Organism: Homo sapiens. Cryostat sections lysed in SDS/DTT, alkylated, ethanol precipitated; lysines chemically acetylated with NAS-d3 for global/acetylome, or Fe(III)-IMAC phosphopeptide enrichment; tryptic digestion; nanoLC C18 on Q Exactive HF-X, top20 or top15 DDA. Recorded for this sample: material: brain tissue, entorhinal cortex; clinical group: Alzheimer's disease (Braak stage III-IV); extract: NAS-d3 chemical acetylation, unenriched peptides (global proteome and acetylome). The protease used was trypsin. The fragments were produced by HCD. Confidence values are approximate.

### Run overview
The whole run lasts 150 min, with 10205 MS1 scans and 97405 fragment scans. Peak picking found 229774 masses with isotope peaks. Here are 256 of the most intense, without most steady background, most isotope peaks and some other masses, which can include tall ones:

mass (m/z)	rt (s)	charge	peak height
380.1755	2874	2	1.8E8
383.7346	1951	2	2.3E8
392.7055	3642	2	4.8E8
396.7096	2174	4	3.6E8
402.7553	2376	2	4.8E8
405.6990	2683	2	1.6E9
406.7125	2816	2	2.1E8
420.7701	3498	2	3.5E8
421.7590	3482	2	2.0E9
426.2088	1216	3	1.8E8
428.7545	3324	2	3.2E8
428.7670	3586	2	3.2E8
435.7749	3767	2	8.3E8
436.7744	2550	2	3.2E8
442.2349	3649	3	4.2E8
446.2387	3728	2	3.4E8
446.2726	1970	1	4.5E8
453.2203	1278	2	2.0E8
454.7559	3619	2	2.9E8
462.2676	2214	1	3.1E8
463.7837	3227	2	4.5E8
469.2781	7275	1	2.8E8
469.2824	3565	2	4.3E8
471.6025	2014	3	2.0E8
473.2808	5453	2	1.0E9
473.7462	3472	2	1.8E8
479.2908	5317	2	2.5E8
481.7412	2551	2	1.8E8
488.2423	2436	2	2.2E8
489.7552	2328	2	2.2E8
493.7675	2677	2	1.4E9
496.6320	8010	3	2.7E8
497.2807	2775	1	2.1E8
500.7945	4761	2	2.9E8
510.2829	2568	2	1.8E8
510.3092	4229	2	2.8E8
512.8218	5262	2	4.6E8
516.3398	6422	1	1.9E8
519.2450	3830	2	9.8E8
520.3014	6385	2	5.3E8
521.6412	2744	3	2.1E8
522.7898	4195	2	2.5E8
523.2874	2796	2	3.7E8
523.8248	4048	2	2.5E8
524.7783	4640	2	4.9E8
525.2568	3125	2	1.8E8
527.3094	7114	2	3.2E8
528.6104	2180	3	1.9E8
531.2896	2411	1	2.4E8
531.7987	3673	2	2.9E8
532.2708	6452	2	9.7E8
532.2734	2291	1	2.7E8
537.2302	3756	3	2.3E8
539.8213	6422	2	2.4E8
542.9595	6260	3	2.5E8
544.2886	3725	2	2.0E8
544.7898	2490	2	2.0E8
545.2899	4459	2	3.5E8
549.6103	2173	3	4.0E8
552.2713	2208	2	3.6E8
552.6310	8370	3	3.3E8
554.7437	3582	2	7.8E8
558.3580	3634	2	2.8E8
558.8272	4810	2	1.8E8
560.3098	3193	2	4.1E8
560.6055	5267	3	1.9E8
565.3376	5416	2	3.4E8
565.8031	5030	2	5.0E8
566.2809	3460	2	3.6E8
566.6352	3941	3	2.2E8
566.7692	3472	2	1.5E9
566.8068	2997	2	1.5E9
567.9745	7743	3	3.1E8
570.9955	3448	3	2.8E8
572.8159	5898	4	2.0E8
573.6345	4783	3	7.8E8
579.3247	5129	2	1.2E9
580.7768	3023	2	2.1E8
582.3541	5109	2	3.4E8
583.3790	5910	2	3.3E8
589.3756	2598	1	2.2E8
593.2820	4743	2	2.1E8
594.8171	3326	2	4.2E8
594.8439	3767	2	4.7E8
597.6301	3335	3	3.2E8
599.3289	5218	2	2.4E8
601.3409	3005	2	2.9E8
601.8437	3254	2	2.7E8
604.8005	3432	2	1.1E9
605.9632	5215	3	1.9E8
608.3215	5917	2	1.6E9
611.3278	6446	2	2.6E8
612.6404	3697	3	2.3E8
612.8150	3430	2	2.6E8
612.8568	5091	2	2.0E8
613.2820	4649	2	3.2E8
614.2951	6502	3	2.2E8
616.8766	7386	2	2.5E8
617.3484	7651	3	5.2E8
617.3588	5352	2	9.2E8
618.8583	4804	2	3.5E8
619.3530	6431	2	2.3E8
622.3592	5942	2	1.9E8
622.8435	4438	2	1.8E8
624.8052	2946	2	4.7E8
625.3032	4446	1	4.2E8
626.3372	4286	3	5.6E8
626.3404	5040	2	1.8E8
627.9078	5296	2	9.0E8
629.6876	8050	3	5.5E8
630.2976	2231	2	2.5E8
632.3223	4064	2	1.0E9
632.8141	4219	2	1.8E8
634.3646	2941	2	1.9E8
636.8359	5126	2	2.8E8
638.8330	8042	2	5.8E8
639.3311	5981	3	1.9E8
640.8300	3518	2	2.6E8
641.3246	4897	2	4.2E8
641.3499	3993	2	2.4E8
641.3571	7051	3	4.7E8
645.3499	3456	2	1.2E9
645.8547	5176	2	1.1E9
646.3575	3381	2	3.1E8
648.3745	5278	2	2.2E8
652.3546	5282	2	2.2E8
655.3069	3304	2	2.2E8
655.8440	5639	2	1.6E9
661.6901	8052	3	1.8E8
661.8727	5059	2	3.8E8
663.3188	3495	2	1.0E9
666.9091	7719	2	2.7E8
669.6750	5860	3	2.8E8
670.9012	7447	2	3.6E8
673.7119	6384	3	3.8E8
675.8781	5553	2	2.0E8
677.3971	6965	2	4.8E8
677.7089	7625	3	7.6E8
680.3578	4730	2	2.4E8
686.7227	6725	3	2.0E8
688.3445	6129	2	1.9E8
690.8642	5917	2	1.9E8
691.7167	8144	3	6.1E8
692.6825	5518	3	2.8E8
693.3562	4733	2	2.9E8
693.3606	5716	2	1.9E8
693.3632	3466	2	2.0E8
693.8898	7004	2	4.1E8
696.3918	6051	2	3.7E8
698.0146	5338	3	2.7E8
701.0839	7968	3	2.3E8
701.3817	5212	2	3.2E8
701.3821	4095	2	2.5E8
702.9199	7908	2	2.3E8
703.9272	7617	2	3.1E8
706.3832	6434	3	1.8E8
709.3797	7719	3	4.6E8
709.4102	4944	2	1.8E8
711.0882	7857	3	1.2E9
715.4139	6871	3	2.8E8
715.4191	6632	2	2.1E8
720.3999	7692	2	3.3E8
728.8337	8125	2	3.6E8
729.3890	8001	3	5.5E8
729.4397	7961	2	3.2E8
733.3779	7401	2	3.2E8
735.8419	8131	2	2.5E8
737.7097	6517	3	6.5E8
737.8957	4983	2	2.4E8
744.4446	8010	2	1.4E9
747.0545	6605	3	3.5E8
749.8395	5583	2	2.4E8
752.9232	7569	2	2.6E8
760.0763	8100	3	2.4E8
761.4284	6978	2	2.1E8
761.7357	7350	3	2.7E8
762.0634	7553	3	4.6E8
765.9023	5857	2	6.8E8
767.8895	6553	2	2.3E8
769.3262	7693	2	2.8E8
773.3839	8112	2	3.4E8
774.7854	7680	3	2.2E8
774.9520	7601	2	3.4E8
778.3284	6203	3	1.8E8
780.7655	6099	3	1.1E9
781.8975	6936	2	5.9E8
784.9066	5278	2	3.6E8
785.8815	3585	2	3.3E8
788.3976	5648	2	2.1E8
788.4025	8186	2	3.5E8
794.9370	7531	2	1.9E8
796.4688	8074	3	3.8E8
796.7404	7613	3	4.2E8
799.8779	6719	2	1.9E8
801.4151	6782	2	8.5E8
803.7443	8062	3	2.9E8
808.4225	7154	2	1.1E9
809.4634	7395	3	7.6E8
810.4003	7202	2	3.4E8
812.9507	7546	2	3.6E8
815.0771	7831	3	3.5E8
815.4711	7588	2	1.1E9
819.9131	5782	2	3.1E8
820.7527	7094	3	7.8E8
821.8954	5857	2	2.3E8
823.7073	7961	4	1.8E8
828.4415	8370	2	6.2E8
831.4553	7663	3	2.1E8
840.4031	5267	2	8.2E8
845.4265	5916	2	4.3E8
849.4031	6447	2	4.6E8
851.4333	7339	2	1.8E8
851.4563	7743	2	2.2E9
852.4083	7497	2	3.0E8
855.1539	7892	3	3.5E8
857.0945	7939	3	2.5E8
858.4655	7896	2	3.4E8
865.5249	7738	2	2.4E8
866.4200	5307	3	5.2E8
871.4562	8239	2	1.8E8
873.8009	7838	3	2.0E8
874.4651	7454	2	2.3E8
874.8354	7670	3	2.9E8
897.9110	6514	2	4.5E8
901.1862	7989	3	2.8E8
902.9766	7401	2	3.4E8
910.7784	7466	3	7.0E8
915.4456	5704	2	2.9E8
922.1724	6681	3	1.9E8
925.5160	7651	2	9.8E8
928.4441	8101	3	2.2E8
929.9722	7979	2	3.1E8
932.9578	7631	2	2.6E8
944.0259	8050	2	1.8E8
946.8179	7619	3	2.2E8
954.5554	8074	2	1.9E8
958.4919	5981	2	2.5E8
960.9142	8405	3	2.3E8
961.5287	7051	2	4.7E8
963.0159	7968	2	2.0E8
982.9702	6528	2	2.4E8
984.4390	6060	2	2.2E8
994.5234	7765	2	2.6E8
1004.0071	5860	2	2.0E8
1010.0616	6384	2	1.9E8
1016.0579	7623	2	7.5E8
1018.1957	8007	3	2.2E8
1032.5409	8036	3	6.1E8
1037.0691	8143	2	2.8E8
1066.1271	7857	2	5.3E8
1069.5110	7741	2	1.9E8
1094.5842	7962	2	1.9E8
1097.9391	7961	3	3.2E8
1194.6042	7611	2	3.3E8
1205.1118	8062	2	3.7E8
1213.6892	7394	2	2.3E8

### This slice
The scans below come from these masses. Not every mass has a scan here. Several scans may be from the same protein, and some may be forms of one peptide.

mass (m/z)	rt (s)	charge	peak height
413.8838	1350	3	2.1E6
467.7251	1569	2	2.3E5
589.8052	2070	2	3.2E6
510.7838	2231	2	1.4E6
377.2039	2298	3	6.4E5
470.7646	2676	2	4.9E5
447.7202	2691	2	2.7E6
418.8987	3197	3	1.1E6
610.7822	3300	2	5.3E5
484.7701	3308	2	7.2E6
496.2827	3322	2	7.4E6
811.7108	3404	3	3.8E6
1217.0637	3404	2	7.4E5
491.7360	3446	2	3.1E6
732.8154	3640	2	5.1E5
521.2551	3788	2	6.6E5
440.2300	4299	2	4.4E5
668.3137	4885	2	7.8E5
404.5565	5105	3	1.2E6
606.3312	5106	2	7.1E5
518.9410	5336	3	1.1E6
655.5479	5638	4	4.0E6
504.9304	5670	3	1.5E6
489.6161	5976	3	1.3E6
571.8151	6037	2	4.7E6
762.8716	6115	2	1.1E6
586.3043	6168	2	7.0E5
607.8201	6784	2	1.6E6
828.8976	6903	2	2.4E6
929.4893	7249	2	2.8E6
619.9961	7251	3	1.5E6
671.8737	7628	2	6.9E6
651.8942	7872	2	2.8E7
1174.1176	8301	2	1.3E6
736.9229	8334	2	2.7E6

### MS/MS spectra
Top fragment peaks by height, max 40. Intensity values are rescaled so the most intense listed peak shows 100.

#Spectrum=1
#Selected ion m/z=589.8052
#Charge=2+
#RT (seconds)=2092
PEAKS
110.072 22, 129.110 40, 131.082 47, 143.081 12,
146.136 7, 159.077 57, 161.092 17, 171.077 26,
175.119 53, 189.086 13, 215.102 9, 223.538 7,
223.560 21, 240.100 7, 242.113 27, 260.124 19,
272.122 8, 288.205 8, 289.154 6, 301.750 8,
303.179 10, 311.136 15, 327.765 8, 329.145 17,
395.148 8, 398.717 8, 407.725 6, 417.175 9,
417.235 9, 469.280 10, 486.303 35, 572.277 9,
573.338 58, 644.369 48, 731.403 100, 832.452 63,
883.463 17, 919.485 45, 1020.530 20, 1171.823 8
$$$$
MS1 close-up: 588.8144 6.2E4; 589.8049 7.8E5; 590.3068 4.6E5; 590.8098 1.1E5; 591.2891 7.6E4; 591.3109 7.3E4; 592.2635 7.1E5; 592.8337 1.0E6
Peptide candidates:
#1 SATSTSASPTLR | confident
Protein: Auxilin (DNAJC6, O75061)
Ions assigned:
| m/z | ion |
|---|---|
| 131.082 | a2+ |
| 159.077 | b2+ |
| 161.092 | int TS-CO |
| 171.077 | int TS-H2O |
| 175.119 | y1+ |
| 189.086 | int TS |
| 242.113 | b3-H2O+ |
| 260.124 | b3+ |
| 288.205 | y2+ |
| 329.145 | b4-H2O+ |
| 407.725 | y8-H2O++ |
| 469.280 | y4-NH3+ |
| 486.303 | y4+ |
| 573.338 | y5+ |
| 644.369 | y6+ |
| 731.403 | y7+ |
| 832.452 | y8+ |
| 919.485 | y9+ |
| 1020.530 | y10+ |

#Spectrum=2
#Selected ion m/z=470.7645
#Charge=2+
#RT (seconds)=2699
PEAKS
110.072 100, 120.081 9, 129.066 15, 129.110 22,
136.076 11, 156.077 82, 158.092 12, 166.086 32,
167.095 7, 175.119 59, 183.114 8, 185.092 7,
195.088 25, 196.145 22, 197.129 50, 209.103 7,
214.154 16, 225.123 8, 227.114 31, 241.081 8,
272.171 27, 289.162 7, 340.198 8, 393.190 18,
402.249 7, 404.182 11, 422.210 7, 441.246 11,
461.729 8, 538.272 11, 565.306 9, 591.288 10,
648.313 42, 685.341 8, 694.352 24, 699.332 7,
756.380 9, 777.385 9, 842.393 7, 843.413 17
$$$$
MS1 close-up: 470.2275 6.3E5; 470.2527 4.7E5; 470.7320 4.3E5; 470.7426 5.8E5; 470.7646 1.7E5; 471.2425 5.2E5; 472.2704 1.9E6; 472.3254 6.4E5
Peptide candidates:
#1 GPGTSGIPVR | unlikely
#2 QGRGPRGGR | unlikely
More than one peptide fits the precursor and some of the fragments.
Protein: Neuronal tyrosine-phosphorylated phosphoinositide-3-kinase adapter 1 (NYAP1, Q6ZVC0), if the peptide is right
Ions assigned (first sequence):
| m/z | ion |
|---|---|
| 158.092 | y1-NH3+ |
| 175.119 | y1+ |

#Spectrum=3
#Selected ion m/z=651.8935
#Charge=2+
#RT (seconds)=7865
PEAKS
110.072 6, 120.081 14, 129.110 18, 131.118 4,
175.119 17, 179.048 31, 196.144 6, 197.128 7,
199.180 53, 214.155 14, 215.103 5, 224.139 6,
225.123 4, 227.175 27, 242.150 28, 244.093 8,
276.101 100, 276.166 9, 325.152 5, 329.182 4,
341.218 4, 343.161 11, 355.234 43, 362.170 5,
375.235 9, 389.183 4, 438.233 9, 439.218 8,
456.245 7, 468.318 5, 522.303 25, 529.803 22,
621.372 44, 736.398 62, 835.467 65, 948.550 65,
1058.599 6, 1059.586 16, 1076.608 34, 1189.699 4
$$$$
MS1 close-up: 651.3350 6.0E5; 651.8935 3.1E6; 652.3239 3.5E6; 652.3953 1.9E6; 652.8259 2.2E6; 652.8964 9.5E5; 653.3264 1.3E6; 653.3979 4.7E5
Peptide candidates:
#1 ILQLVDVFVTR | confident
Protein: CaM kinase-like vesicle-associated protein (CAMKV, Q8NCB2)
Ions assigned:
| m/z | ion |
|---|---|
| 120.081 | imm F |
| 175.119 | y1+ |
| 199.180 | a2+ |
| 214.155 | int LQ-CO |
| 215.103 | int VD |
| 227.175 | b2+ |
| 242.150 | int LQ |
| 276.166 | y2+ |
| 341.218 | int QLV |
| 355.234 | b3+ |
| 362.170 | int DVF |
| 375.235 | y3+ |
| 456.245 | int QLVD |
| 468.318 | b4+ |
| 522.303 | y4+ |
| 529.803 | y9-H2O++ |
| 621.372 | y5+ |
| 736.398 | y6+ |
| 835.467 | y7+ |
| 948.550 | y8+ |
| 1058.599 | y9-H2O+ |
| 1059.586 | y9-NH3+ |
| 1076.608 | y9+ |
| 1189.699 | y10+ |

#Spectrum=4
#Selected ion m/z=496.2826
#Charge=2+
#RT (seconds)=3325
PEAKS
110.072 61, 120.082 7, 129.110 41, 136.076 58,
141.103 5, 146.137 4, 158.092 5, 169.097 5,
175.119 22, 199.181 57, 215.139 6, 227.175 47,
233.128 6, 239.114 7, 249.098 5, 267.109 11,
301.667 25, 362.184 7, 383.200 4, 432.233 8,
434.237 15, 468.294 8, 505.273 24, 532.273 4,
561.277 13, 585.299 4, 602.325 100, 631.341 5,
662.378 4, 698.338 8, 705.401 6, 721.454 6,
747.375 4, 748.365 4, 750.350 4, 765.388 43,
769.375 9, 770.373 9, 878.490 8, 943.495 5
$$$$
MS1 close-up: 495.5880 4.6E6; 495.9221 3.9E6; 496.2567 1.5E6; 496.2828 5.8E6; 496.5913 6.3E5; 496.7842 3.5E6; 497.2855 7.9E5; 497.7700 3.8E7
Peptide candidates:
#1 ILYPATTGR | confident
Protein: Peroxiredoxin-6 (PRDX6, P30041)
Ions assigned:
| m/z | ion |
|---|---|
| 136.076 | imm Y |
| 141.103 | int PA-CO |
| 158.092 | y1-NH3+ |
| 169.097 | int PA |
| 175.119 | y1+ |
| 199.181 | a2+ |
| 227.175 | b2+ |
| 301.667 | y6++ |
| 383.200 | y7++ |
| 434.237 | y4+ |
| 505.273 | y5+ |
| 585.299 | y6-NH3+ |
| 602.325 | y6+ |
| 747.375 | y7-H2O+ |
| 748.365 | y7-NH3+ |
| 765.388 | y7+ |

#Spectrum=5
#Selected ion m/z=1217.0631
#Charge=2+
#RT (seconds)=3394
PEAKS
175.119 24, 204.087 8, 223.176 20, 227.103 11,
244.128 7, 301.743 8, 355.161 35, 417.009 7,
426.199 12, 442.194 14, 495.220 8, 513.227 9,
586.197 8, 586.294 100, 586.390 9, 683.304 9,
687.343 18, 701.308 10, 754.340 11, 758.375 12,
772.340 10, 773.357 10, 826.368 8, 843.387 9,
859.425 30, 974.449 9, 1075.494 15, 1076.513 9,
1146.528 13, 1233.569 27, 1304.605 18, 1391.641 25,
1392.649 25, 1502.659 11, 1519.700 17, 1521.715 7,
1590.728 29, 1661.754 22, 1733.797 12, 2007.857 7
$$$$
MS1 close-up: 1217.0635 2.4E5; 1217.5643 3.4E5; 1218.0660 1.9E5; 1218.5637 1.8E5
Peptide candidates:
#1 APEQSSTAAAQSASATDTATPGAADR | confident
Protein: a variant or close relative of CaM kinase-like vesicle-associated protein (CAMKV, Q8NCB2)
Ions assigned:
| m/z | ion |
|---|---|
| 175.119 | y1+ |
| 227.103 | int PE |
| 244.128 | int TAA |
| 355.161 | int PEQ |
| 426.199 | b4+ |
| 442.194 | int PEQS |
| 495.220 | b5-H2O+ |
| 513.227 | b5+ |
| 586.294 | y6+ |
| 683.304 | b7-H2O+ |
| 687.343 | y7+ |
| 701.308 | b7+ |
| 754.340 | b8-H2O+ |
| 758.375 | y8+ |
| 772.340 | b8+ |
| 826.368 | b9-NH3+ |
| 843.387 | b9+ |
| 859.425 | y9+ |
| 974.449 | y10+ |
| 1075.494 | y11+ |
| 1146.528 | y12+ |
| 1233.569 | y13+ |
| 1304.605 | y14+ |
| 1391.641 | y15+ |
| 1392.649 | y15+ M+1 |
| 1502.659 | y16-NH3+ |
| 1519.700 | y16+ |
| 1590.728 | y17+ |
| 1661.754 | y18+ |

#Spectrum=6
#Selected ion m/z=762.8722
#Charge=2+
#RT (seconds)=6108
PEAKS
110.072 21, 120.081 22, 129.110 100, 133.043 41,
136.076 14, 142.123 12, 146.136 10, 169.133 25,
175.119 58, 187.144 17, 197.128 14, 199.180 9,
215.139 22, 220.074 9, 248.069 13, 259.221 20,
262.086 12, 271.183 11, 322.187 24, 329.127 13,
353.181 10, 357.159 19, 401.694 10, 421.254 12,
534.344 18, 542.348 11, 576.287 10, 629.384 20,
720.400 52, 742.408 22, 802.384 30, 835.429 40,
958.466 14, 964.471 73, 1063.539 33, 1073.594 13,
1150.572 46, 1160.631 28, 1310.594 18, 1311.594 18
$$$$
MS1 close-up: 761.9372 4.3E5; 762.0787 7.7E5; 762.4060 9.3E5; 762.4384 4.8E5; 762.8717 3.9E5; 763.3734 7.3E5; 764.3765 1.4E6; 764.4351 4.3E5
Peptide candidates:
#1 LTC[+57.0215]SVEDGELVFR | confident
Protein: Phytanoyl-CoA hydroxylase-interacting protein (PHYHIP, Q92561)
Ions assigned:
| m/z | ion |
|---|---|
| 120.081 | imm F |
| 133.043 | imm C(cam) |
| 175.119 | y1+ |
| 187.144 | a2+ |
| 197.128 | b2-H2O+ |
| 215.139 | b2+ |
| 220.074 | int C[+57.0215]S-CO |
| 248.069 | int C[+57.0215]S |
| 262.086 | int TC[+57.0215] |
| 322.187 | y2+ |
| 357.159 | b3-H2O+ |
| 421.254 | y3+ |
| 534.344 | y4+ |
| 720.400 | y6+ |
| 835.429 | y7+ |
| 964.471 | y8+ |
| 1063.539 | y9+ |
| 1150.572 | y10+ |
| 1310.594 | y11+ |
| 1311.594 | y11+ M+1 |

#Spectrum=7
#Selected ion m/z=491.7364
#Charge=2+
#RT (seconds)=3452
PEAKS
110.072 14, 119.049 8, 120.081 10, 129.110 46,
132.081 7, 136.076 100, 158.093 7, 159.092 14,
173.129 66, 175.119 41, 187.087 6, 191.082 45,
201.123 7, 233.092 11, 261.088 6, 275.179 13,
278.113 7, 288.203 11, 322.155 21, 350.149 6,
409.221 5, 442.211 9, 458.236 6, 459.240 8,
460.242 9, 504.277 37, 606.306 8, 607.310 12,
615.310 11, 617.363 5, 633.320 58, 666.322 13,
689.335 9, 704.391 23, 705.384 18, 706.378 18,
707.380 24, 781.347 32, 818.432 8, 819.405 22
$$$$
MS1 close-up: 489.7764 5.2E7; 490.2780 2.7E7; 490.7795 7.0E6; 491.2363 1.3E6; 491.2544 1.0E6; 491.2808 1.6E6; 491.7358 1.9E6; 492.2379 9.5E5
Peptide candidates:
#1 YWETVER | confident
Protein: Acetyl-coenzyme A synthetase 2-like, mitochondrial (ACSS1, Q9NUB1)
Ions assigned:
| m/z | ion |
|---|---|
| 136.076 | imm Y |
| 158.093 | y1-NH3+ |
| 159.092 | imm W |
| 173.129 | int TV-CO |
| 175.119 | y1+ |
| 201.123 | int TV |
| 322.155 | a2+ |
| 350.149 | b2+ |
| 504.277 | y4+ |
| 615.310 | y5-H2O+ |
| 633.320 | y5+ |
| 819.405 | y6+ |

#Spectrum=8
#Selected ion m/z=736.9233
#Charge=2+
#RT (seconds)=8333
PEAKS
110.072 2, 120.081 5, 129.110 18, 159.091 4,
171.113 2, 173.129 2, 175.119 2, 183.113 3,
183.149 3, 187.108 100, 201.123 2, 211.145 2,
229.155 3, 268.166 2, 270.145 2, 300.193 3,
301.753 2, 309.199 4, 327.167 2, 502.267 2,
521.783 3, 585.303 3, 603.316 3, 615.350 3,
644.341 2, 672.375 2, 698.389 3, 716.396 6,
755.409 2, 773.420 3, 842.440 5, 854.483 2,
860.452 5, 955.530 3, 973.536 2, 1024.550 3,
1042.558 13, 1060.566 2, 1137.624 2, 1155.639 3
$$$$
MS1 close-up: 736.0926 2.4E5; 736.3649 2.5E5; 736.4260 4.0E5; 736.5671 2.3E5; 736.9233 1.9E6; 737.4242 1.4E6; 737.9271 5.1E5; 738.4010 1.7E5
Peptide candidates:
#1 TPIGSFLGSLSLLPA | confident
Protein: Acetyl-CoA acetyltransferase, mitochondrial (ACAT1, P24752)
Ions assigned:
| m/z | ion |
|---|---|
| 120.081 | imm F |
| 171.113 | a2+ |
| 173.129 | int SL-CO |
| 183.113 | int SL-H2O |
| 183.149 | int PI-CO |
| 187.108 | y2+ |
| 201.123 | int SL |
| 211.145 | int PI |
| 268.166 | int PIG |
| 300.193 | y3+ |
| 502.267 | int PIGSF |
| 585.303 | b6-H2O+ |
| 603.316 | b6+ |
| 615.350 | int PIGSFL |
| 698.389 | b7-H2O+ |
| 716.396 | b7+ |
| 755.409 | b8-H2O+ |
| 773.420 | b8+ |
| 842.440 | b9-H2O+ |
| 860.452 | b9+ |
| 955.530 | b10-H2O+ |
| 973.536 | b10+ |
| 1042.558 | b11-H2O+ |
| 1060.566 | b11+ |
| 1155.639 | b12-H2O+ |

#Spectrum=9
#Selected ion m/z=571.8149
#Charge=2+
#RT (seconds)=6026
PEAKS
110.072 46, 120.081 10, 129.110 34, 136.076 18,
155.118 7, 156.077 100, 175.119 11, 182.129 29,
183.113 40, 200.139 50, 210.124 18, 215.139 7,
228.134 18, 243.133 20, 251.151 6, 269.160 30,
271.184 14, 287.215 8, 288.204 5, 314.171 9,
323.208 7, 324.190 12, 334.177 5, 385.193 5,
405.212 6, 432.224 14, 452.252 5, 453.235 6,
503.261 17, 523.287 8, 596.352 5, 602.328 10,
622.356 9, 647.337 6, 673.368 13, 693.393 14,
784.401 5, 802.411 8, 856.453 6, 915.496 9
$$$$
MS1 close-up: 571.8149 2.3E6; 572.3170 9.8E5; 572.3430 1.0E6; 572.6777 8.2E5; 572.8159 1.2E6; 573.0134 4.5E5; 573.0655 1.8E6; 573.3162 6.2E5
Peptide candidates:
#1 QVLEAVAYLH | confident
Protein: CaM kinase-like vesicle-associated protein (CAMKV, Q8NCB2)
Ions assigned:
| m/z | ion |
|---|---|
| 110.072 | imm H |
| 136.076 | imm Y |
| 156.077 | y1+ |
| 200.139 | a2+ |
| 210.124 | b2-H2O+ |
| 215.139 | int LE-CO |
| 228.134 | b2+ |
| 243.133 | int LE |
| 251.151 | y2-H2O+ |
| 269.160 | y2+ |
| 314.171 | int LEA |
| 323.208 | b3-H2O+ |
| 324.190 | b3-NH3+ |
| 334.177 | int VAY |
| 405.212 | int AVAY |
| 432.224 | y3+ |
| 452.252 | b4-H2O+ |
| 453.235 | b4-NH3+ |
| 503.261 | y4+ |
| 523.287 | b5-H2O+ |
| 602.328 | y5+ |
| 622.356 | b6-H2O+ |
| 673.368 | y6+ |
| 693.393 | b7-H2O+ |
| 784.401 | y7-H2O+ |
| 802.411 | y7+ |
| 856.453 | b8-H2O+ |
| 915.496 | y8+ |

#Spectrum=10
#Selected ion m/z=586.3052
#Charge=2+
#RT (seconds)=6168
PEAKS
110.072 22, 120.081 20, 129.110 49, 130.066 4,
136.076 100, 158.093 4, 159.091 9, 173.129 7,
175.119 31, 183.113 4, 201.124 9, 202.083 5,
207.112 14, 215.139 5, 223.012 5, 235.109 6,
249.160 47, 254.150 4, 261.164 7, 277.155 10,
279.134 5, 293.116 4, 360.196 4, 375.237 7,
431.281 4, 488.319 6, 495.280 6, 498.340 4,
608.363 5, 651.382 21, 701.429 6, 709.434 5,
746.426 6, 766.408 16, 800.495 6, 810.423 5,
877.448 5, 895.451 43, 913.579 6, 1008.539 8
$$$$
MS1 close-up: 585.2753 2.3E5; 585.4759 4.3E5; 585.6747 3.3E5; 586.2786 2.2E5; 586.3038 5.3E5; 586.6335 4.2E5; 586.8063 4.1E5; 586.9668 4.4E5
Peptide candidates:
#1 YLEDYLTVR | confident
Protein: Protein arginine N-methyltransferase 8 (PRMT8, Q9NR22)
Ions assigned:
| m/z | ion |
|---|---|
| 136.076 | imm Y |
| 158.093 | y1-NH3+ |
| 173.129 | int TV-CO |
| 175.119 | y1+ |
| 183.113 | int TV-H2O |
| 201.124 | int TV |
| 215.139 | int LT |
| 249.160 | a2+ |
| 277.155 | b2+ |
| 375.237 | y3+ |
| 488.319 | y4+ |
| 651.382 | y5+ |
| 766.408 | y6+ |
| 877.448 | y7-H2O+ |
| 895.451 | y7+ |
| 1008.539 | y8+ |

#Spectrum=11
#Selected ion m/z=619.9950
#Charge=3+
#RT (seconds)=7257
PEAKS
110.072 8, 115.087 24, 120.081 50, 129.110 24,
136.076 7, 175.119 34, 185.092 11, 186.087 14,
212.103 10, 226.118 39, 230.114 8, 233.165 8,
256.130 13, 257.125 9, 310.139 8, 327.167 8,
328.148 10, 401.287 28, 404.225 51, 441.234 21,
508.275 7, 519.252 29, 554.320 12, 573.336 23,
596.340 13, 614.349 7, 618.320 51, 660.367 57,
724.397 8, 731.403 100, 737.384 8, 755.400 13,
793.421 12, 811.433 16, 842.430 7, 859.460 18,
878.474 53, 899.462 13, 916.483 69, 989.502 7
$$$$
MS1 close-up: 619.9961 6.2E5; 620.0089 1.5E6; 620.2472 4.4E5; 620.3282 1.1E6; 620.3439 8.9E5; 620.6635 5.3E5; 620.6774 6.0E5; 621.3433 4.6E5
Peptide candidates:
#1 PTELLSNPQFIVDGATR | confident
Protein: Calpain-1 catalytic subunit (CAPN1, P07384)
Ions assigned:
| m/z | ion |
|---|---|
| 120.081 | imm F |
| 175.119 | y1+ |
| 212.103 | int NP |
| 226.118 | int PQ |
| 230.114 | int GAT |
| 310.139 | b3-H2O+ |
| 328.148 | b3+ |
| 404.225 | y4+ |
| 441.234 | b4+ |
| 519.252 | y5+ |
| 554.320 | b5+ |
| 618.320 | y6+ |
| 731.403 | y7+ |
| 737.384 | b7-H2O+ |
| 755.400 | b7+ |
| 878.474 | y8+ |
| 989.502 | y9-NH3+ |

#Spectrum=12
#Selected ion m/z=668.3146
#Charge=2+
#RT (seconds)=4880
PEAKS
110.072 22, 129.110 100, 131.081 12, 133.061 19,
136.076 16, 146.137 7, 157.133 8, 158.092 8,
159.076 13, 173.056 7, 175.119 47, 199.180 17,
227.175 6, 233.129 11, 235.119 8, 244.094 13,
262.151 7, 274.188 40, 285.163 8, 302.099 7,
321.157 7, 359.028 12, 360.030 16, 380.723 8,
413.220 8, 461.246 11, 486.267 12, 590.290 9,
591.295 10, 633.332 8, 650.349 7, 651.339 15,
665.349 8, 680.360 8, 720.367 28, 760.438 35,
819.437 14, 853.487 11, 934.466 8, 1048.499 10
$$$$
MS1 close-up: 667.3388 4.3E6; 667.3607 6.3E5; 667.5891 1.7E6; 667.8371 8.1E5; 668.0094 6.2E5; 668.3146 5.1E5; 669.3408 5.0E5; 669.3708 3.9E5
Peptide candidates:
#1 SAENDVSFPDVR | confident
Protein: Neuronal growth regulator 1 (NEGR1, Q7Z3B1)
Ions assigned:
| m/z | ion |
|---|---|
| 131.081 | a2+ |
| 158.092 | y1-NH3+ |
| 159.076 | b2+ |
| 175.119 | y1+ |
| 274.188 | y2+ |
| 486.267 | y4+ |
| 633.332 | y5+ |
| 720.367 | y6+ |
| 819.437 | y7+ |
| 934.466 | y8+ |
| 1048.499 | y9+ |

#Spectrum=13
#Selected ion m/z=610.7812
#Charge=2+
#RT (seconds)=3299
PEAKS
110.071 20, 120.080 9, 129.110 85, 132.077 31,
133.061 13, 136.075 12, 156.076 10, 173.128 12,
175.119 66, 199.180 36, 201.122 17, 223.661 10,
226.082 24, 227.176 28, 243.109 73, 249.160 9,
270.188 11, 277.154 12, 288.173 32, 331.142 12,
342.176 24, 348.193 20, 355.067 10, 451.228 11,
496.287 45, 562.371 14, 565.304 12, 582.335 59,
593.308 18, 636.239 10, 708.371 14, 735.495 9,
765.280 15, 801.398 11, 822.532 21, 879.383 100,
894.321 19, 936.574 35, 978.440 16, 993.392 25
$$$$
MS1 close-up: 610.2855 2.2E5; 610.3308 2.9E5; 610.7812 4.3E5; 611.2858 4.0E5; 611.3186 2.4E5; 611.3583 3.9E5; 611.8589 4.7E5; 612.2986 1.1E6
Peptide candidates:
#1 NQVPSEDFER | likely
Protein: Coxsackievirus and adenovirus receptor (CXADR, P78310), if the peptide is right
Ions assigned:
| m/z | ion |
|---|---|
| 120.080 | imm F |
| 175.119 | y1+ |
| 226.082 | b2-NH3+ |
| 243.109 | b2+ |
| 342.176 | b3+ |
| 451.228 | y3+ |
| 879.383 | y7+ |
| 978.440 | y8+ |

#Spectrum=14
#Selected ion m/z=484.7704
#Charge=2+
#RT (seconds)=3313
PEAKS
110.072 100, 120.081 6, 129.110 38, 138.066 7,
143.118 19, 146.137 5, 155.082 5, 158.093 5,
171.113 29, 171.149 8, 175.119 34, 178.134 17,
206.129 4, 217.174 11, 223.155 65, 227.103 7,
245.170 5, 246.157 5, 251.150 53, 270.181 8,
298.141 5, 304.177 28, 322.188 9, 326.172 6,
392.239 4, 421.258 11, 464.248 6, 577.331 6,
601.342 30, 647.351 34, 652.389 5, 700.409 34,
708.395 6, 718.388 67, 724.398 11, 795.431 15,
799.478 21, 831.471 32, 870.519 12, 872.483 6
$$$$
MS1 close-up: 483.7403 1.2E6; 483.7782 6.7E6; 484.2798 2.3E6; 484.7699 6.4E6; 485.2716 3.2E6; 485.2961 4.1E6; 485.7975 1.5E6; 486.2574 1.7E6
Peptide candidates:
#1 HLAPEVFR | confident
Protein: Actin-binding LIM protein 1 (ABLIM1, O14639)
Ions assigned:
| m/z | ion |
|---|---|
| 110.072 | imm H |
| 120.081 | imm F |
| 158.093 | y1-NH3+ |
| 175.119 | y1+ |
| 223.155 | a2+ |
| 227.103 | int PE |
| 251.150 | b2+ |
| 298.141 | int APE |
| 304.177 | b3-H2O+ |
| 322.188 | b3+ |
| 326.172 | int PEV |
| 421.258 | y3+ |
| 647.351 | b6+ |
| 718.388 | y6+ |
| 831.471 | y7+ |
Probably mixed in: VAVVNQIAR (2+), giving b2+ 171.113, y2+ 246.157, b3+ 270.181, y5+ 601.342, y6+ 700.409, y7+ 799.478, y8+ 870.519

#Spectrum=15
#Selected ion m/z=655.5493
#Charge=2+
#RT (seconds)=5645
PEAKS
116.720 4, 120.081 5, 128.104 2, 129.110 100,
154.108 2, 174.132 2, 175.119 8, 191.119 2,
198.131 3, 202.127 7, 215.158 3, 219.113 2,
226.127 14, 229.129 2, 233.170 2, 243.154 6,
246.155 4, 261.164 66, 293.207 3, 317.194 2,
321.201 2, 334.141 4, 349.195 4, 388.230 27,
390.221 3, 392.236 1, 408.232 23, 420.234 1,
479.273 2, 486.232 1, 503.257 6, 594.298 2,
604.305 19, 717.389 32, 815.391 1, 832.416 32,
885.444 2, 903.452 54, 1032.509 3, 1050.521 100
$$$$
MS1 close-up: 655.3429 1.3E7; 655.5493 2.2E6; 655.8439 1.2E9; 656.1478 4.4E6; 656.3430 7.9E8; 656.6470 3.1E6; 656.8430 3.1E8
Peptide candidates: unassigned

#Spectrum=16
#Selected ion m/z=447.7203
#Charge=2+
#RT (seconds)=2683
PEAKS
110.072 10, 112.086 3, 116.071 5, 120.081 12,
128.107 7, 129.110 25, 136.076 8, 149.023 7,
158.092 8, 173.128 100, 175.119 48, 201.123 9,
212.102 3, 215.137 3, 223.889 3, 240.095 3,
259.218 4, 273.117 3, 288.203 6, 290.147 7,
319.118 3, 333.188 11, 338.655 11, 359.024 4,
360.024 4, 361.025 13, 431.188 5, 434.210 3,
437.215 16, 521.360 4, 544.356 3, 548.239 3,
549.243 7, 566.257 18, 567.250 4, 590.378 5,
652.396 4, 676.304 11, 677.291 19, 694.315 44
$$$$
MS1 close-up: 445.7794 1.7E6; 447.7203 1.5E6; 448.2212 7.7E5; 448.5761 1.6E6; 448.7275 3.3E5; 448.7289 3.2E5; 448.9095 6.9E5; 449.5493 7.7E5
Peptide candidates:
#1 SIQEFDR | confident
Protein: Actin-binding LIM protein 1 (ABLIM1, O14639)
Ions assigned:
| m/z | ion |
|---|---|
| 112.086 | imm R-NH3 |
| 120.081 | imm F |
| 158.092 | y1-NH3+ |
| 173.128 | a2+ |
| 175.119 | y1+ |
| 201.123 | b2+ |
| 273.117 | y2-NH3+ |
| 290.147 | y2+ |
| 338.655 | y5-H2O++ |
| 437.215 | y3+ |
| 566.257 | y4+ |
| 676.304 | y5-H2O+ |
| 677.291 | y5-NH3+ |
| 694.315 | y5+ |

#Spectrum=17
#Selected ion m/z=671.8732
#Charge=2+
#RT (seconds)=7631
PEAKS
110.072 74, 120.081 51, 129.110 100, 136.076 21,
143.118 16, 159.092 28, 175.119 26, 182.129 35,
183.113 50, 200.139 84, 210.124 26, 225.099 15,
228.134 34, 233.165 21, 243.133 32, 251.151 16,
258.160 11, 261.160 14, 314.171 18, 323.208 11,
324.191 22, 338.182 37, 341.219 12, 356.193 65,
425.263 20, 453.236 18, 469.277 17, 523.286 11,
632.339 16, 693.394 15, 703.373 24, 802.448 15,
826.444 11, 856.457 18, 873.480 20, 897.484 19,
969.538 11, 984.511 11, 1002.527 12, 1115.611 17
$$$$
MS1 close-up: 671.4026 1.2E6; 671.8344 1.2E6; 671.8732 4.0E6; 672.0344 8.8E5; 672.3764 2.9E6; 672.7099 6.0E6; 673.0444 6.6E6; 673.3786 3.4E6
Relative to scan 9, this peptide measures about 200.12 Da heavier. The peaks in common include scan 9's b2+. Shifted by that mass: scan 9's y1+ to 356.193 (y3+ here), y2+ to 469.277 (y4+ here), y3+ to 632.339 (y5+ here), y4+ to 703.373 (y6+ here), y5+ to 802.448 (y7+ here).
Peptide candidates:
#1 QVLEAVAYLHSL | confident
Protein: CaM kinase-like vesicle-associated protein (CAMKV, Q8NCB2)
Ions assigned:
| m/z | ion |
|---|---|
| 110.072 | imm H |
| 136.076 | imm Y |
| 200.139 | a2+ |
| 210.124 | b2-H2O+ |
| 225.099 | int HS |
| 228.134 | b2+ |
| 243.133 | int LE |
| 251.151 | int LH |
| 314.171 | int LEA |
| 323.208 | b3-H2O+ |
| 324.191 | b3-NH3+ |
| 338.182 | y3-H2O+ |
| 341.219 | b3+ |
| 356.193 | y3+ |
| 453.236 | b4-NH3+ |
| 469.277 | y4+ |
| 523.286 | b5-H2O+ |
| 632.339 | y5+ |
| 693.394 | b7-H2O+ |
| 703.373 | y6+ |
| 802.448 | y7+ |
| 856.457 | b8-H2O+ |
| 873.480 | y8+ |
| 969.538 | b9-H2O+ |
| 984.511 | y9-H2O+ |
| 1002.527 | y9+ |
| 1115.611 | y10+ |

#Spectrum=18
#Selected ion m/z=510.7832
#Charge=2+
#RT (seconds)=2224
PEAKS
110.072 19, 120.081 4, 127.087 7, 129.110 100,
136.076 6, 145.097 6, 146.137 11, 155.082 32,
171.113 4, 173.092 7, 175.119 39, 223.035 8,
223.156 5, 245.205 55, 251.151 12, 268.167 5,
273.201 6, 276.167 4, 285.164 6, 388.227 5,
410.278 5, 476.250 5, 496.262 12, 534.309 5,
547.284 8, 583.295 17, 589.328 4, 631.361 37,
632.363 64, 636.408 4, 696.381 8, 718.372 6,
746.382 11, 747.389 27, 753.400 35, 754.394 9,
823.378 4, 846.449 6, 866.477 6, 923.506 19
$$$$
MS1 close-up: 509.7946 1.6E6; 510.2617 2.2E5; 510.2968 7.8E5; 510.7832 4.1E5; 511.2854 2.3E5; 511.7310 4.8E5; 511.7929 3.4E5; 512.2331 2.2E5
Peptide candidates:
#1 PGIGLSPSHR | confident
Protein: Auxilin (DNAJC6, O75061)
Ions assigned:
| m/z | ion |
|---|---|
| 110.072 | imm H |
| 127.087 | a2+ |
| 155.082 | b2+ |
| 175.119 | y1+ |
| 268.167 | b3+ |
| 496.262 | y4+ |
| 583.295 | y5+ |
| 696.381 | y6+ |
| 753.400 | y7+ |
| 846.449 | b9+ |
| 866.477 | y8+ |
| 923.506 | y9+ |

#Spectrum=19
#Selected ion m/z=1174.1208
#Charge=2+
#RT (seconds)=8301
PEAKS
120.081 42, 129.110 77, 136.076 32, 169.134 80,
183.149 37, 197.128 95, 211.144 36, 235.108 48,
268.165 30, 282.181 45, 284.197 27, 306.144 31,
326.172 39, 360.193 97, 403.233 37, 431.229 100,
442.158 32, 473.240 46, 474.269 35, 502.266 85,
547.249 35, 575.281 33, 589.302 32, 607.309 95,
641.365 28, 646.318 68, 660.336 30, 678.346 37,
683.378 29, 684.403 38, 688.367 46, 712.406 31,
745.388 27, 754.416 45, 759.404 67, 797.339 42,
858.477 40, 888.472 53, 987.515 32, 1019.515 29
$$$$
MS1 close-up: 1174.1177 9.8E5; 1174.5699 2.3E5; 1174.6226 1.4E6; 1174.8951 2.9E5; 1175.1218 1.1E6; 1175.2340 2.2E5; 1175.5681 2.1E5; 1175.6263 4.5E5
Peptide candidates:
#1 IVAFADAAVEPIDFPIAPVYAAS | probable
Protein: Acetyl-CoA acetyltransferase, mitochondrial (ACAT1, P24752)
Ions assigned:
| m/z | ion |
|---|---|
| 120.081 | imm F |
| 136.076 | imm Y |
| 268.165 | int APV |
| 282.181 | int PIA |
| 284.197 | b3+ |
| 306.144 | int YAA |
| 326.172 | int VEP |
| 360.193 | int PVY |
| 431.229 | int APVY |
| 473.240 | int PIDF |
| 502.266 | int PVYAA |
| 589.302 | y6-H2O+ |
| 607.309 | y6+ |
| 641.365 | int PIAPVY |
| 660.336 | y7-H2O+ |
| 678.346 | y7+ |
| 683.378 | int PIDFPI |
| 688.367 | b7+ |
| 759.404 | b8+ |
| 858.477 | b9+ |
| 987.515 | b10+ |

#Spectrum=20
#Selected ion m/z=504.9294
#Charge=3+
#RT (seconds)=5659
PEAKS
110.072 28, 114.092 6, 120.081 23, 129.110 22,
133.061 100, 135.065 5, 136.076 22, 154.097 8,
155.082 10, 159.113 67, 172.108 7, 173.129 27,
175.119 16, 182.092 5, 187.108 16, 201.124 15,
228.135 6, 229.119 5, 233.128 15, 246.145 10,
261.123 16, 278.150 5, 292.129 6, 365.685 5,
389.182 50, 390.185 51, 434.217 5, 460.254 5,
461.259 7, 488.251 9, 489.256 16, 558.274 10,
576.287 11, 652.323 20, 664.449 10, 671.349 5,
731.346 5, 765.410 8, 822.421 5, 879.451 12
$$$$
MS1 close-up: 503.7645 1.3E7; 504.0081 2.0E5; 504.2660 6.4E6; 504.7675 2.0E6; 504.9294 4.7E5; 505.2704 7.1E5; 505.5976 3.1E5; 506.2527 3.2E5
Peptide candidates:
#1 QAPSLHNLFAVC[+57.0215]R | probable
Protein: Auxilin (DNAJC6, O75061)
Ions assigned:
| m/z | ion |
|---|---|
| 110.072 | imm H |
| 120.081 | imm F |
| 172.108 | a2+ |
| 175.119 | y1+ |
| 182.092 | b2-H2O+ |
| 365.685 | b7-H2O++ |
| 434.217 | y3+ |
| 652.323 | y5+ |
| 731.346 | b7-NH3+ |
| 765.410 | y6+ |
| 879.451 | y7+ |

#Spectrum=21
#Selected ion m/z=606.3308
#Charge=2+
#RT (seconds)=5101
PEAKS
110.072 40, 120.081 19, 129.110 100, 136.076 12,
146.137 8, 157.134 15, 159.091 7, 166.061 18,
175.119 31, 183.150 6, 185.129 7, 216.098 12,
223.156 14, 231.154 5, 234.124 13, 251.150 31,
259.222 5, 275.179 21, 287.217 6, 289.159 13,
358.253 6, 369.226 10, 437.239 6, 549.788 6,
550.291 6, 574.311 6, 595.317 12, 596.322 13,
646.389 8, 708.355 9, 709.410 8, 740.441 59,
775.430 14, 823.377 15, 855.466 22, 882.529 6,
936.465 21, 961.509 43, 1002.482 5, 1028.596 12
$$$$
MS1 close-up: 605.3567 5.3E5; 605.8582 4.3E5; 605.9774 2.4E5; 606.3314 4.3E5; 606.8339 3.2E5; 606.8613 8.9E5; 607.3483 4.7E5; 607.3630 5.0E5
Peptide candidates:
#1 IHWESASLLR | probable
Protein: Complement C3 (C3, P01024)
Ions assigned:
| m/z | ion |
|---|---|
| 110.072 | imm H |
| 159.091 | imm W |
| 175.119 | y1+ |
| 223.156 | a2+ |
| 251.150 | b2+ |
| 549.788 | y9++ |
| 550.291 | y9++ M+1 |
| 646.389 | y6+ |
| 775.430 | y7+ |
| 961.509 | y8+ |

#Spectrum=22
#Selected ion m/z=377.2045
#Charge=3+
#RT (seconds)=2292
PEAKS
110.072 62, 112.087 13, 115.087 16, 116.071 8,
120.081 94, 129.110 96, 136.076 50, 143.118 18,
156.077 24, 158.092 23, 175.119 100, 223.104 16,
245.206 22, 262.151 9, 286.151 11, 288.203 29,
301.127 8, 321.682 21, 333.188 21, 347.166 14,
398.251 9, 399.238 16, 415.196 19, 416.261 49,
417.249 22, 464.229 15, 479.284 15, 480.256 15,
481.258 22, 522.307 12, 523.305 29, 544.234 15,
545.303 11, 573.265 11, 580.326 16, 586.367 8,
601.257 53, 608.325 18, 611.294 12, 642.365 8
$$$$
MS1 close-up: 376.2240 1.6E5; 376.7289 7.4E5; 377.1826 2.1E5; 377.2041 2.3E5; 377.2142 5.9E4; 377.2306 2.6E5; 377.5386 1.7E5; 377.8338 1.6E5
Peptide candidates:
#1 REEEGLQLR | possible
#2 REEEGIQLR | possible
I/L variants: identical fragment masses.
Protein: Importin subunit alpha-5 (KPNA1, P52294) (or a close relative)
Ions assigned (first sequence):
| m/z | ion |
|---|---|
| 112.087 | imm R-NH3 |
| 158.092 | y1-NH3+ |
| 175.119 | y1+ |
| 286.151 | b2+ |
| 288.203 | y2+ |
| 398.251 | y3-H2O+ |
| 399.238 | y3-NH3+ |
| 415.196 | b3+ |
| 416.261 | y3+ |
| 544.234 | b4+ |
| 573.265 | a5+ |
| 586.367 | y5+ |
| 601.257 | b5+ |

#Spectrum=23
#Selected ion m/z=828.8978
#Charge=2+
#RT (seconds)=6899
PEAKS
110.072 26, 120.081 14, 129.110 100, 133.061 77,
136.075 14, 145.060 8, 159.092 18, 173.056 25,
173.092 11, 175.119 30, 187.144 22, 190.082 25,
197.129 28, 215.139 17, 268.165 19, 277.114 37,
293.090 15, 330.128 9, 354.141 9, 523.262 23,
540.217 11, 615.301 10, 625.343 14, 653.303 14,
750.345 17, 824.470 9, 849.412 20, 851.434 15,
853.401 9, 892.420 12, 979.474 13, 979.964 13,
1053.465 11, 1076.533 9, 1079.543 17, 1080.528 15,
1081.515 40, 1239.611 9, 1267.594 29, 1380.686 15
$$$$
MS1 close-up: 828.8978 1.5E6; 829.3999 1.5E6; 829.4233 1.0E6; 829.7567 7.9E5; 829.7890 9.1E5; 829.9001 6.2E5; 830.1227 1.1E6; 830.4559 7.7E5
Peptide candidates:
#1 ITAEEAISHEWISGN | confident
Protein: CaM kinase-like vesicle-associated protein (CAMKV, Q8NCB2)
Ions assigned:
| m/z | ion |
|---|---|
| 110.072 | imm H |
| 133.061 | y1+ |
| 145.060 | int SG |
| 159.092 | imm W |
| 173.056 | y2-NH3+ |
| 173.092 | int TA |
| 187.144 | a2+ |
| 190.082 | y2+ |
| 197.129 | b2-H2O+ |
| 215.139 | b2+ |
| 268.165 | b3-H2O+ |
| 277.114 | y3+ |
| 330.128 | int AEE |
| 354.141 | int SHE |
| 540.217 | int SHEW |
| 615.301 | b6+ |
| 1081.515 | b10+ |
| 1267.594 | b11+ |
| 1380.686 | b12+ |

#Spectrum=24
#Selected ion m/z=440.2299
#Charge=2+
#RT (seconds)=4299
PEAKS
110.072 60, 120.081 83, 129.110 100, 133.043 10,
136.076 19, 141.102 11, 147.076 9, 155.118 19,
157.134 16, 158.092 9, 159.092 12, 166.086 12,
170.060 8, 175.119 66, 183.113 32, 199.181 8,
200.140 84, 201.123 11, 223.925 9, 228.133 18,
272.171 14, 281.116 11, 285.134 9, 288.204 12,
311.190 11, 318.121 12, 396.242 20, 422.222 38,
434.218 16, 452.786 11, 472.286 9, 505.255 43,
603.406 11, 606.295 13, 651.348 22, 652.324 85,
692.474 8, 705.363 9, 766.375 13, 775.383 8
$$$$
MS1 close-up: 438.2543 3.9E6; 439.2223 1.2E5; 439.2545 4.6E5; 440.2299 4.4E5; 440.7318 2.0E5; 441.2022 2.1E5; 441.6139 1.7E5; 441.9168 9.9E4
Relative to scan 20, this peptide measures about 633.32 Da lighter. The peaks in common include scan 20's y1+, y3+ and y5+.
Peptide candidates:
#1 NLFAVC[+57.0215]R | probable
Protein: Auxilin (DNAJC6, O75061)
Ions assigned:
| m/z | ion |
|---|---|
| 120.081 | imm F |
| 133.043 | imm C(cam) |
| 158.092 | y1-NH3+ |
| 175.119 | y1+ |
| 200.140 | a2+ |
| 228.133 | b2+ |
| 318.121 | y2-NH3+ |
| 434.218 | y3+ |
| 505.255 | y4+ |
| 652.324 | y5+ |

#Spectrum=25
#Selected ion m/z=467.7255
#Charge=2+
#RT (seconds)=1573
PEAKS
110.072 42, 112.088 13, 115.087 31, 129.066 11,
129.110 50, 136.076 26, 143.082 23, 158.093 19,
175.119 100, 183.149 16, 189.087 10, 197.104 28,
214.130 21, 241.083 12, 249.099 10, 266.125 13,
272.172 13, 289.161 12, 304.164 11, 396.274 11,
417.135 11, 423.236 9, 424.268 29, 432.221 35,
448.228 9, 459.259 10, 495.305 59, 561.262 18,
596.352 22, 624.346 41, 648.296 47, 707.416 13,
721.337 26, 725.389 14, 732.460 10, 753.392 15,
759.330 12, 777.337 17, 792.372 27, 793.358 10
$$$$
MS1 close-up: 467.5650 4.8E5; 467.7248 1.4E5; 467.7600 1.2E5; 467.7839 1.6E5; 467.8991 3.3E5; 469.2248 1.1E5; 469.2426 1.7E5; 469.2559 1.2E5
Peptide candidates:
#1 AAAGSELC[+57.0215]R | probable
Protein: Membrane-associated guanylate kinase, WW and PDZ domain-containing protein 2 (MAGI2, Q86UL8)
Ions assigned:
| m/z | ion |
|---|---|
| 112.088 | imm R-NH3 |
| 115.087 | a2+ |
| 143.082 | b2+ |
| 158.093 | y1-NH3+ |
| 175.119 | y1+ |
| 448.228 | y3+ |
| 721.337 | y6+ |
| 792.372 | y7+ |

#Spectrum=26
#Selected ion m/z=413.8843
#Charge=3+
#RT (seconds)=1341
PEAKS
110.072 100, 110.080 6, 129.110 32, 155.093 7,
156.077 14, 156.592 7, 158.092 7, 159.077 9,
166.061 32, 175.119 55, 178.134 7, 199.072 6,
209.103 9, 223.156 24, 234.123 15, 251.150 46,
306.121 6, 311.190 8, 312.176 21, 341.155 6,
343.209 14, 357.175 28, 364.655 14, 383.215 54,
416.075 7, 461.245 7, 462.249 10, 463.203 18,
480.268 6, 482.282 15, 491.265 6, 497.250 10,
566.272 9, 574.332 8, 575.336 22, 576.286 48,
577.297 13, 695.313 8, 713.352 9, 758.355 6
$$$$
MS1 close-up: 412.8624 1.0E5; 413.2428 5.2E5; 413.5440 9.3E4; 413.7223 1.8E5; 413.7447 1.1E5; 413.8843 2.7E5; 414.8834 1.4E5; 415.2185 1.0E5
Peptide candidates:
#1 T[+79.9663]VQHVLVAHR | possible
Protein: Acetyl-coenzyme A synthetase 2-like, mitochondrial (ACSS1, Q9NUB1), if the peptide is right
Ions assigned:
| m/z | ion |
|---|---|
| 110.072 | imm H |
| 156.592 | y2++ |
| 158.092 | y1-NH3+ |
| 175.119 | y1+ |
| 312.176 | y2+ |
| 383.215 | y3+ |
| 482.282 | y4+ |
| 758.355 | b6+ |

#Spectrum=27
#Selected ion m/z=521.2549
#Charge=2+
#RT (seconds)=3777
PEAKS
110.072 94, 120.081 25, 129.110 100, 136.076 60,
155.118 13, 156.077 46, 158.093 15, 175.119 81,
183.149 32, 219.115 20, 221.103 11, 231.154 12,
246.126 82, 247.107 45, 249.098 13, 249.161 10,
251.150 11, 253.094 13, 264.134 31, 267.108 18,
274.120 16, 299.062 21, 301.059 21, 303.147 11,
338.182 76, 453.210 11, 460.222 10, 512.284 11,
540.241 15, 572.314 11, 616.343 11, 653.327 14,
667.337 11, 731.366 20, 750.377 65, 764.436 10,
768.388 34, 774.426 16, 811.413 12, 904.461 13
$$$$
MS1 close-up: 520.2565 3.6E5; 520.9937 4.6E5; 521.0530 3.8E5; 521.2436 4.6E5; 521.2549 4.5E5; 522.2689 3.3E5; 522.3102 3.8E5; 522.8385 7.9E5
Peptide candidates:
#1 QYPLSDYR | confident
Protein: Membrane-associated guanylate kinase, WW and PDZ domain-containing protein 2 (MAGI2, Q86UL8)
Ions assigned:
| m/z | ion |
|---|---|
| 136.076 | imm Y |
| 158.093 | y1-NH3+ |
| 175.119 | y1+ |
| 264.134 | a2+ |
| 274.120 | b2-H2O+ |
| 338.182 | y2+ |
| 453.210 | y3+ |
| 540.241 | y4+ |
| 653.327 | y5+ |
| 750.377 | y6+ |

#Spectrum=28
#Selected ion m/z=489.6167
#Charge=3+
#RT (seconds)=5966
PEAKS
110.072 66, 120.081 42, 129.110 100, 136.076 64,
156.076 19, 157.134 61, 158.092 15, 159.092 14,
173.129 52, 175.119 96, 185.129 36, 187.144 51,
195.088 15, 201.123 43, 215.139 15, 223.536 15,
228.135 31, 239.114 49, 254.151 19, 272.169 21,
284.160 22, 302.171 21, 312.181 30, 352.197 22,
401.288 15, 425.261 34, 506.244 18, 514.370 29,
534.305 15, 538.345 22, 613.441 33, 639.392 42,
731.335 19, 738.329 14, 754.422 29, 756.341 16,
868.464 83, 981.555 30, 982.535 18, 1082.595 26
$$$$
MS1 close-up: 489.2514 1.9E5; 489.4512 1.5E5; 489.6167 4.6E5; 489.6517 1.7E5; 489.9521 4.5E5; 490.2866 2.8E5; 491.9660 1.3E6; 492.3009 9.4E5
Peptide candidates:
#1 IASLTLNDTLLHR | confident
Protein: Calpain-1 catalytic subunit (CAPN1, P07384)
Ions assigned:
| m/z | ion |
|---|---|
| 110.072 | imm H |
| 157.134 | a2+ |
| 158.092 | y1-NH3+ |
| 173.129 | int SL-CO |
| 175.119 | y1+ |
| 185.129 | b2+ |
| 187.144 | int LT-CO |
| 201.123 | int SL |
| 215.139 | int LT |
| 228.135 | int LN |
| 254.151 | b3-H2O+ |
| 284.160 | int SLT-H2O |
| 302.171 | int SLT |
| 312.181 | y2+ |
| 425.261 | y3+ |
| 538.345 | y4+ |
| 639.392 | y5+ |
| 754.422 | y6+ |
| 868.464 | y7+ |
| 981.555 | y8+ |
| 1082.595 | y9+ |

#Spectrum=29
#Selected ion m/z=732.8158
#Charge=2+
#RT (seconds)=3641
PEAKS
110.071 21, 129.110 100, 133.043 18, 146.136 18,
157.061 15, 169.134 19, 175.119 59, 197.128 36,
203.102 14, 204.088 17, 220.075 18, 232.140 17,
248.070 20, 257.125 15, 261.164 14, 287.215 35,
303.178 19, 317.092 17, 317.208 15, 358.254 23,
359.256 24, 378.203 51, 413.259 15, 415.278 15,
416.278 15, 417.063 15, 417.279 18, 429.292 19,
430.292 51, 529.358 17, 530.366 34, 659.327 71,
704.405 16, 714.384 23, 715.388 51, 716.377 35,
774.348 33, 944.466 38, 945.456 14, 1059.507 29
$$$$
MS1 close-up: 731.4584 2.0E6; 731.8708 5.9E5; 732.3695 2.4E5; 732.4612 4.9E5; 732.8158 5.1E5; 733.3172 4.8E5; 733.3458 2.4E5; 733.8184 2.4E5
Peptide candidates:
#1 C[+57.0215]SSADGLDGPAMGAR | confident
Protein: Disks large-associated protein 3 (DLGAP3, O95886)
Ions assigned:
| m/z | ion |
|---|---|
| 133.043 | a1+ |
| 175.119 | y1+ |
| 220.075 | a2+ |
| 248.070 | b2+ |
| 303.178 | y3+ |
| 317.092 | b3-H2O+ |
| 659.327 | y7+ |
| 774.348 | y8+ |
| 944.466 | y10+ |

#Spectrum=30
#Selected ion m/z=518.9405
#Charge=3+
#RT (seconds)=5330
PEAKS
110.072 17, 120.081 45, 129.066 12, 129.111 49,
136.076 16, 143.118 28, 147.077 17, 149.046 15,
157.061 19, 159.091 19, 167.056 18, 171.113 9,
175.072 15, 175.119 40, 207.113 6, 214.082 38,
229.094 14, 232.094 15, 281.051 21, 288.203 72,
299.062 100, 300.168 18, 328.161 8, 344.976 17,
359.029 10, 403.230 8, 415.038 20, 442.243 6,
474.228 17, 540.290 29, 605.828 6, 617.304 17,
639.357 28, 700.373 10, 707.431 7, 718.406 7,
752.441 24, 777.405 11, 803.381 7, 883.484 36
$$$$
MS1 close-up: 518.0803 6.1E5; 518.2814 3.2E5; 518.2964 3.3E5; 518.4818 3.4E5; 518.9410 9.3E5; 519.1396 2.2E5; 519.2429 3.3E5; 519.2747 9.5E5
Peptide candidates:
#1 SSGLGGGGVMLVHDIR | confident
Protein: Glutathione hydrolase 7 (GGT7, Q9UJ14)
Ions assigned:
| m/z | ion |
|---|---|
| 110.072 | imm H |
| 143.118 | int GL-CO |
| 147.077 | a2+ |
| 157.061 | b2-H2O+ |
| 171.113 | int GL |
| 175.072 | b2+ |
| 175.119 | y1+ |
| 214.082 | b3-H2O+ |
| 229.094 | int GGGG |
| 232.094 | b3+ |
| 288.203 | y2+ |
| 403.230 | y3+ |
| 442.243 | y7++ |
| 540.290 | y4+ |
| 605.828 | y12++ |
| 639.357 | y5+ |
| 752.441 | y6+ |
| 803.381 | b10+ |
| 883.484 | y7+ |

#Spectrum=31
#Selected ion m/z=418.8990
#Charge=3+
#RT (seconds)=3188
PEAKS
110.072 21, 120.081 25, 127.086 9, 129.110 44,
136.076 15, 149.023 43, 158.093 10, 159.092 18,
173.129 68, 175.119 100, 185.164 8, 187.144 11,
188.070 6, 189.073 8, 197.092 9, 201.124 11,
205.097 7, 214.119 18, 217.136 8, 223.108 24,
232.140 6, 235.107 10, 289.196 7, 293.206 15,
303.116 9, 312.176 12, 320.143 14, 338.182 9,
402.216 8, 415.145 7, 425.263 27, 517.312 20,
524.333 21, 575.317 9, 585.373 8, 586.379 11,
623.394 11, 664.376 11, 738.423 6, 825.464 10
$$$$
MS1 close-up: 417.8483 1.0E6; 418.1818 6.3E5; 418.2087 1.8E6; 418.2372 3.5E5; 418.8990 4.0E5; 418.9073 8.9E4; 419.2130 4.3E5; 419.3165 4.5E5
Peptide candidates:
#1 SLQTSDVVIHR | confident
Protein: Membrane-associated guanylate kinase, WW and PDZ domain-containing protein 2 (MAGI2, Q86UL8)
Ions assigned:
| m/z | ion |
|---|---|
| 110.072 | imm H |
| 158.093 | y1-NH3+ |
| 173.129 | a2+ |
| 175.119 | y1+ |
| 201.124 | b2+ |
| 312.176 | y2+ |
| 425.263 | y3+ |
| 524.333 | y4+ |
| 575.317 | y10-H2O++ |
| 623.394 | y5+ |
| 738.423 | y6+ |
| 825.464 | y7+ |

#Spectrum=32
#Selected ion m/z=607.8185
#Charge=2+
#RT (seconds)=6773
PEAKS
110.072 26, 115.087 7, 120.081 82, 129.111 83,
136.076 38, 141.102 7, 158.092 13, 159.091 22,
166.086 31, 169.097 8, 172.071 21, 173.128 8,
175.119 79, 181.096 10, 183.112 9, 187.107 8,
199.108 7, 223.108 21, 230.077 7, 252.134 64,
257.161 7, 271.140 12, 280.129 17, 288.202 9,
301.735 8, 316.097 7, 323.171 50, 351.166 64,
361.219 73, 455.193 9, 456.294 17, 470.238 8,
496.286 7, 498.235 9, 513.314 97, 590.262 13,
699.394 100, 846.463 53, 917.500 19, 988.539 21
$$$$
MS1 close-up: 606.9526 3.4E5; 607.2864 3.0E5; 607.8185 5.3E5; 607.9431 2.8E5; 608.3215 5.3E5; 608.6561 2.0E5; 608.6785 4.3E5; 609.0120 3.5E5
Peptide candidates:
#1 EPAAFWGPLAR | confident
Protein: Acetyl-coenzyme A synthetase 2-like, mitochondrial (ACSS1, Q9NUB1)
Ions assigned:
| m/z | ion |
|---|---|
| 120.081 | imm F |
| 141.102 | int PA-CO |
| 158.092 | y1-NH3+ |
| 159.091 | imm W |
| 169.097 | int PA |
| 175.119 | y1+ |
| 199.108 | a2+ |
| 257.161 | y5++ |
| 280.129 | b3-H2O+ |
| 351.166 | b4-H2O+ |
| 456.294 | y4+ |
| 496.286 | y5-NH3+ |
| 498.235 | b5-H2O+ |
| 513.314 | y5+ |
| 699.394 | y6+ |
| 846.463 | y7+ |
| 917.500 | y8+ |
| 988.539 | y9+ |

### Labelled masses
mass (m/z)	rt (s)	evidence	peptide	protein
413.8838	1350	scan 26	T[+79.9663]VQHVLVAHR (only a guess)	ACSS1, if the peptide is right
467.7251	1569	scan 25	AAAGSELC[+57.0215]R	MAGI2
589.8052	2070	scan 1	SATSTSASPTLR	DNAJC6
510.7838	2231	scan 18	PGIGLSPSHR	DNAJC6
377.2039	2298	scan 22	REEEGLQLR (I or L uncertain)	KPNA1 (or a close relative)
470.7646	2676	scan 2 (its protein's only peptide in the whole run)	GPGTSGIPVR (only a guess)	NYAP1, if the peptide is right (rests on one peptide)
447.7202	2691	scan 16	SIQEFDR	ABLIM1
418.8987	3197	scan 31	SLQTSDVVIHR	MAGI2
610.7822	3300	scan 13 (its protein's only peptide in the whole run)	NQVPSEDFER (uncertain)	CXADR, if the peptide is right (rests on one peptide)
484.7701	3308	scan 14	HLAPEVFR	ABLIM1
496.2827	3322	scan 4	ILYPATTGR	PRDX6
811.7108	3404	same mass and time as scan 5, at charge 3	APEQSSTAAAQSASATDTATPGAADR	a variant or close relative of CAMKV
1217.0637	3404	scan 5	APEQSSTAAAQSASATDTATPGAADR	a variant or close relative of CAMKV
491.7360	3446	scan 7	YWETVER	ACSS1
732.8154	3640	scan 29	C[+57.0215]SSADGLDGPAMGAR	DLGAP3
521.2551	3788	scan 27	QYPLSDYR	MAGI2
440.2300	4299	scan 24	NLFAVC[+57.0215]R	DNAJC6
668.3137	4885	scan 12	SAENDVSFPDVR	NEGR1
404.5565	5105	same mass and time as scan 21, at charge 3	IHWESASLLR	C3
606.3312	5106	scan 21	IHWESASLLR	C3
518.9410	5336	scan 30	SSGLGGGGVMLVHDIR	GGT7
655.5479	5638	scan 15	unassigned	-
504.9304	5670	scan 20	QAPSLHNLFAVC[+57.0215]R	DNAJC6
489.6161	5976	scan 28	IASLTLNDTLLHR	CAPN1
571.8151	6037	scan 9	QVLEAVAYLH	CAMKV
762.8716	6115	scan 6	LTC[+57.0215]SVEDGELVFR	PHYHIP
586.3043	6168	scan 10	YLEDYLTVR	PRMT8
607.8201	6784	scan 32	EPAAFWGPLAR	ACSS1
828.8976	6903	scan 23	ITAEEAISHEWISGN	CAMKV
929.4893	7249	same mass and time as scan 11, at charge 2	PTELLSNPQFIVDGATR	CAPN1
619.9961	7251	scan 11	PTELLSNPQFIVDGATR	CAPN1
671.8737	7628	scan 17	QVLEAVAYLHSL	CAMKV
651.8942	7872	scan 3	ILQLVDVFVTR	CAMKV
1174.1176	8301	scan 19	IVAFADAAVEPIDFPIAPVYAAS	ACAT1
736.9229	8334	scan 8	TPIGSFLGSLSLLPA	ACAT1

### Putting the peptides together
- Scans 1, 18, 20 and 24: 4 peptides of Auxilin (DNAJC6, O75061). These scans cover residues 134-146, 200-209 and 563-574 of its 913 residues.
- Scans 3, 5, 9, 17 and 23: 5 peptides of CaM kinase-like vesicle-associated protein (CAMKV, Q8NCB2) or of its close relatives.
- Scans 7 and 32: 2 peptides of Acetyl-coenzyme A synthetase 2-like, mitochondrial (ACSS1, Q9NUB1). These scans cover residues 68-78 and 372-378 of its 689 residues. Scan 26 may belong here too.
- Scans 8 and 19: 2 peptides of Acetyl-CoA acetyltransferase, mitochondrial (ACAT1, P24752). These scans cover residues 50-64 and 312-334 of its 427 residues.
- Scans 11 and 28: 2 peptides of Calpain-1 catalytic subunit (CAPN1, P07384). These scans cover residues 88-104 and 121-133 of its 714 residues.
- Scans 14 and 16: 2 peptides of Actin-binding LIM protein 1 (ABLIM1, O14639). These scans cover residues 743-750 and 756-762 of its 778 residues.
- Scans 25, 27 and 31: 3 peptides of Membrane-associated guanylate kinase, WW and PDZ domain-containing protein 2 (MAGI2, Q86UL8). These scans cover residues 915-925, 1131-1138 and 1371-1379 of its 1455 residues.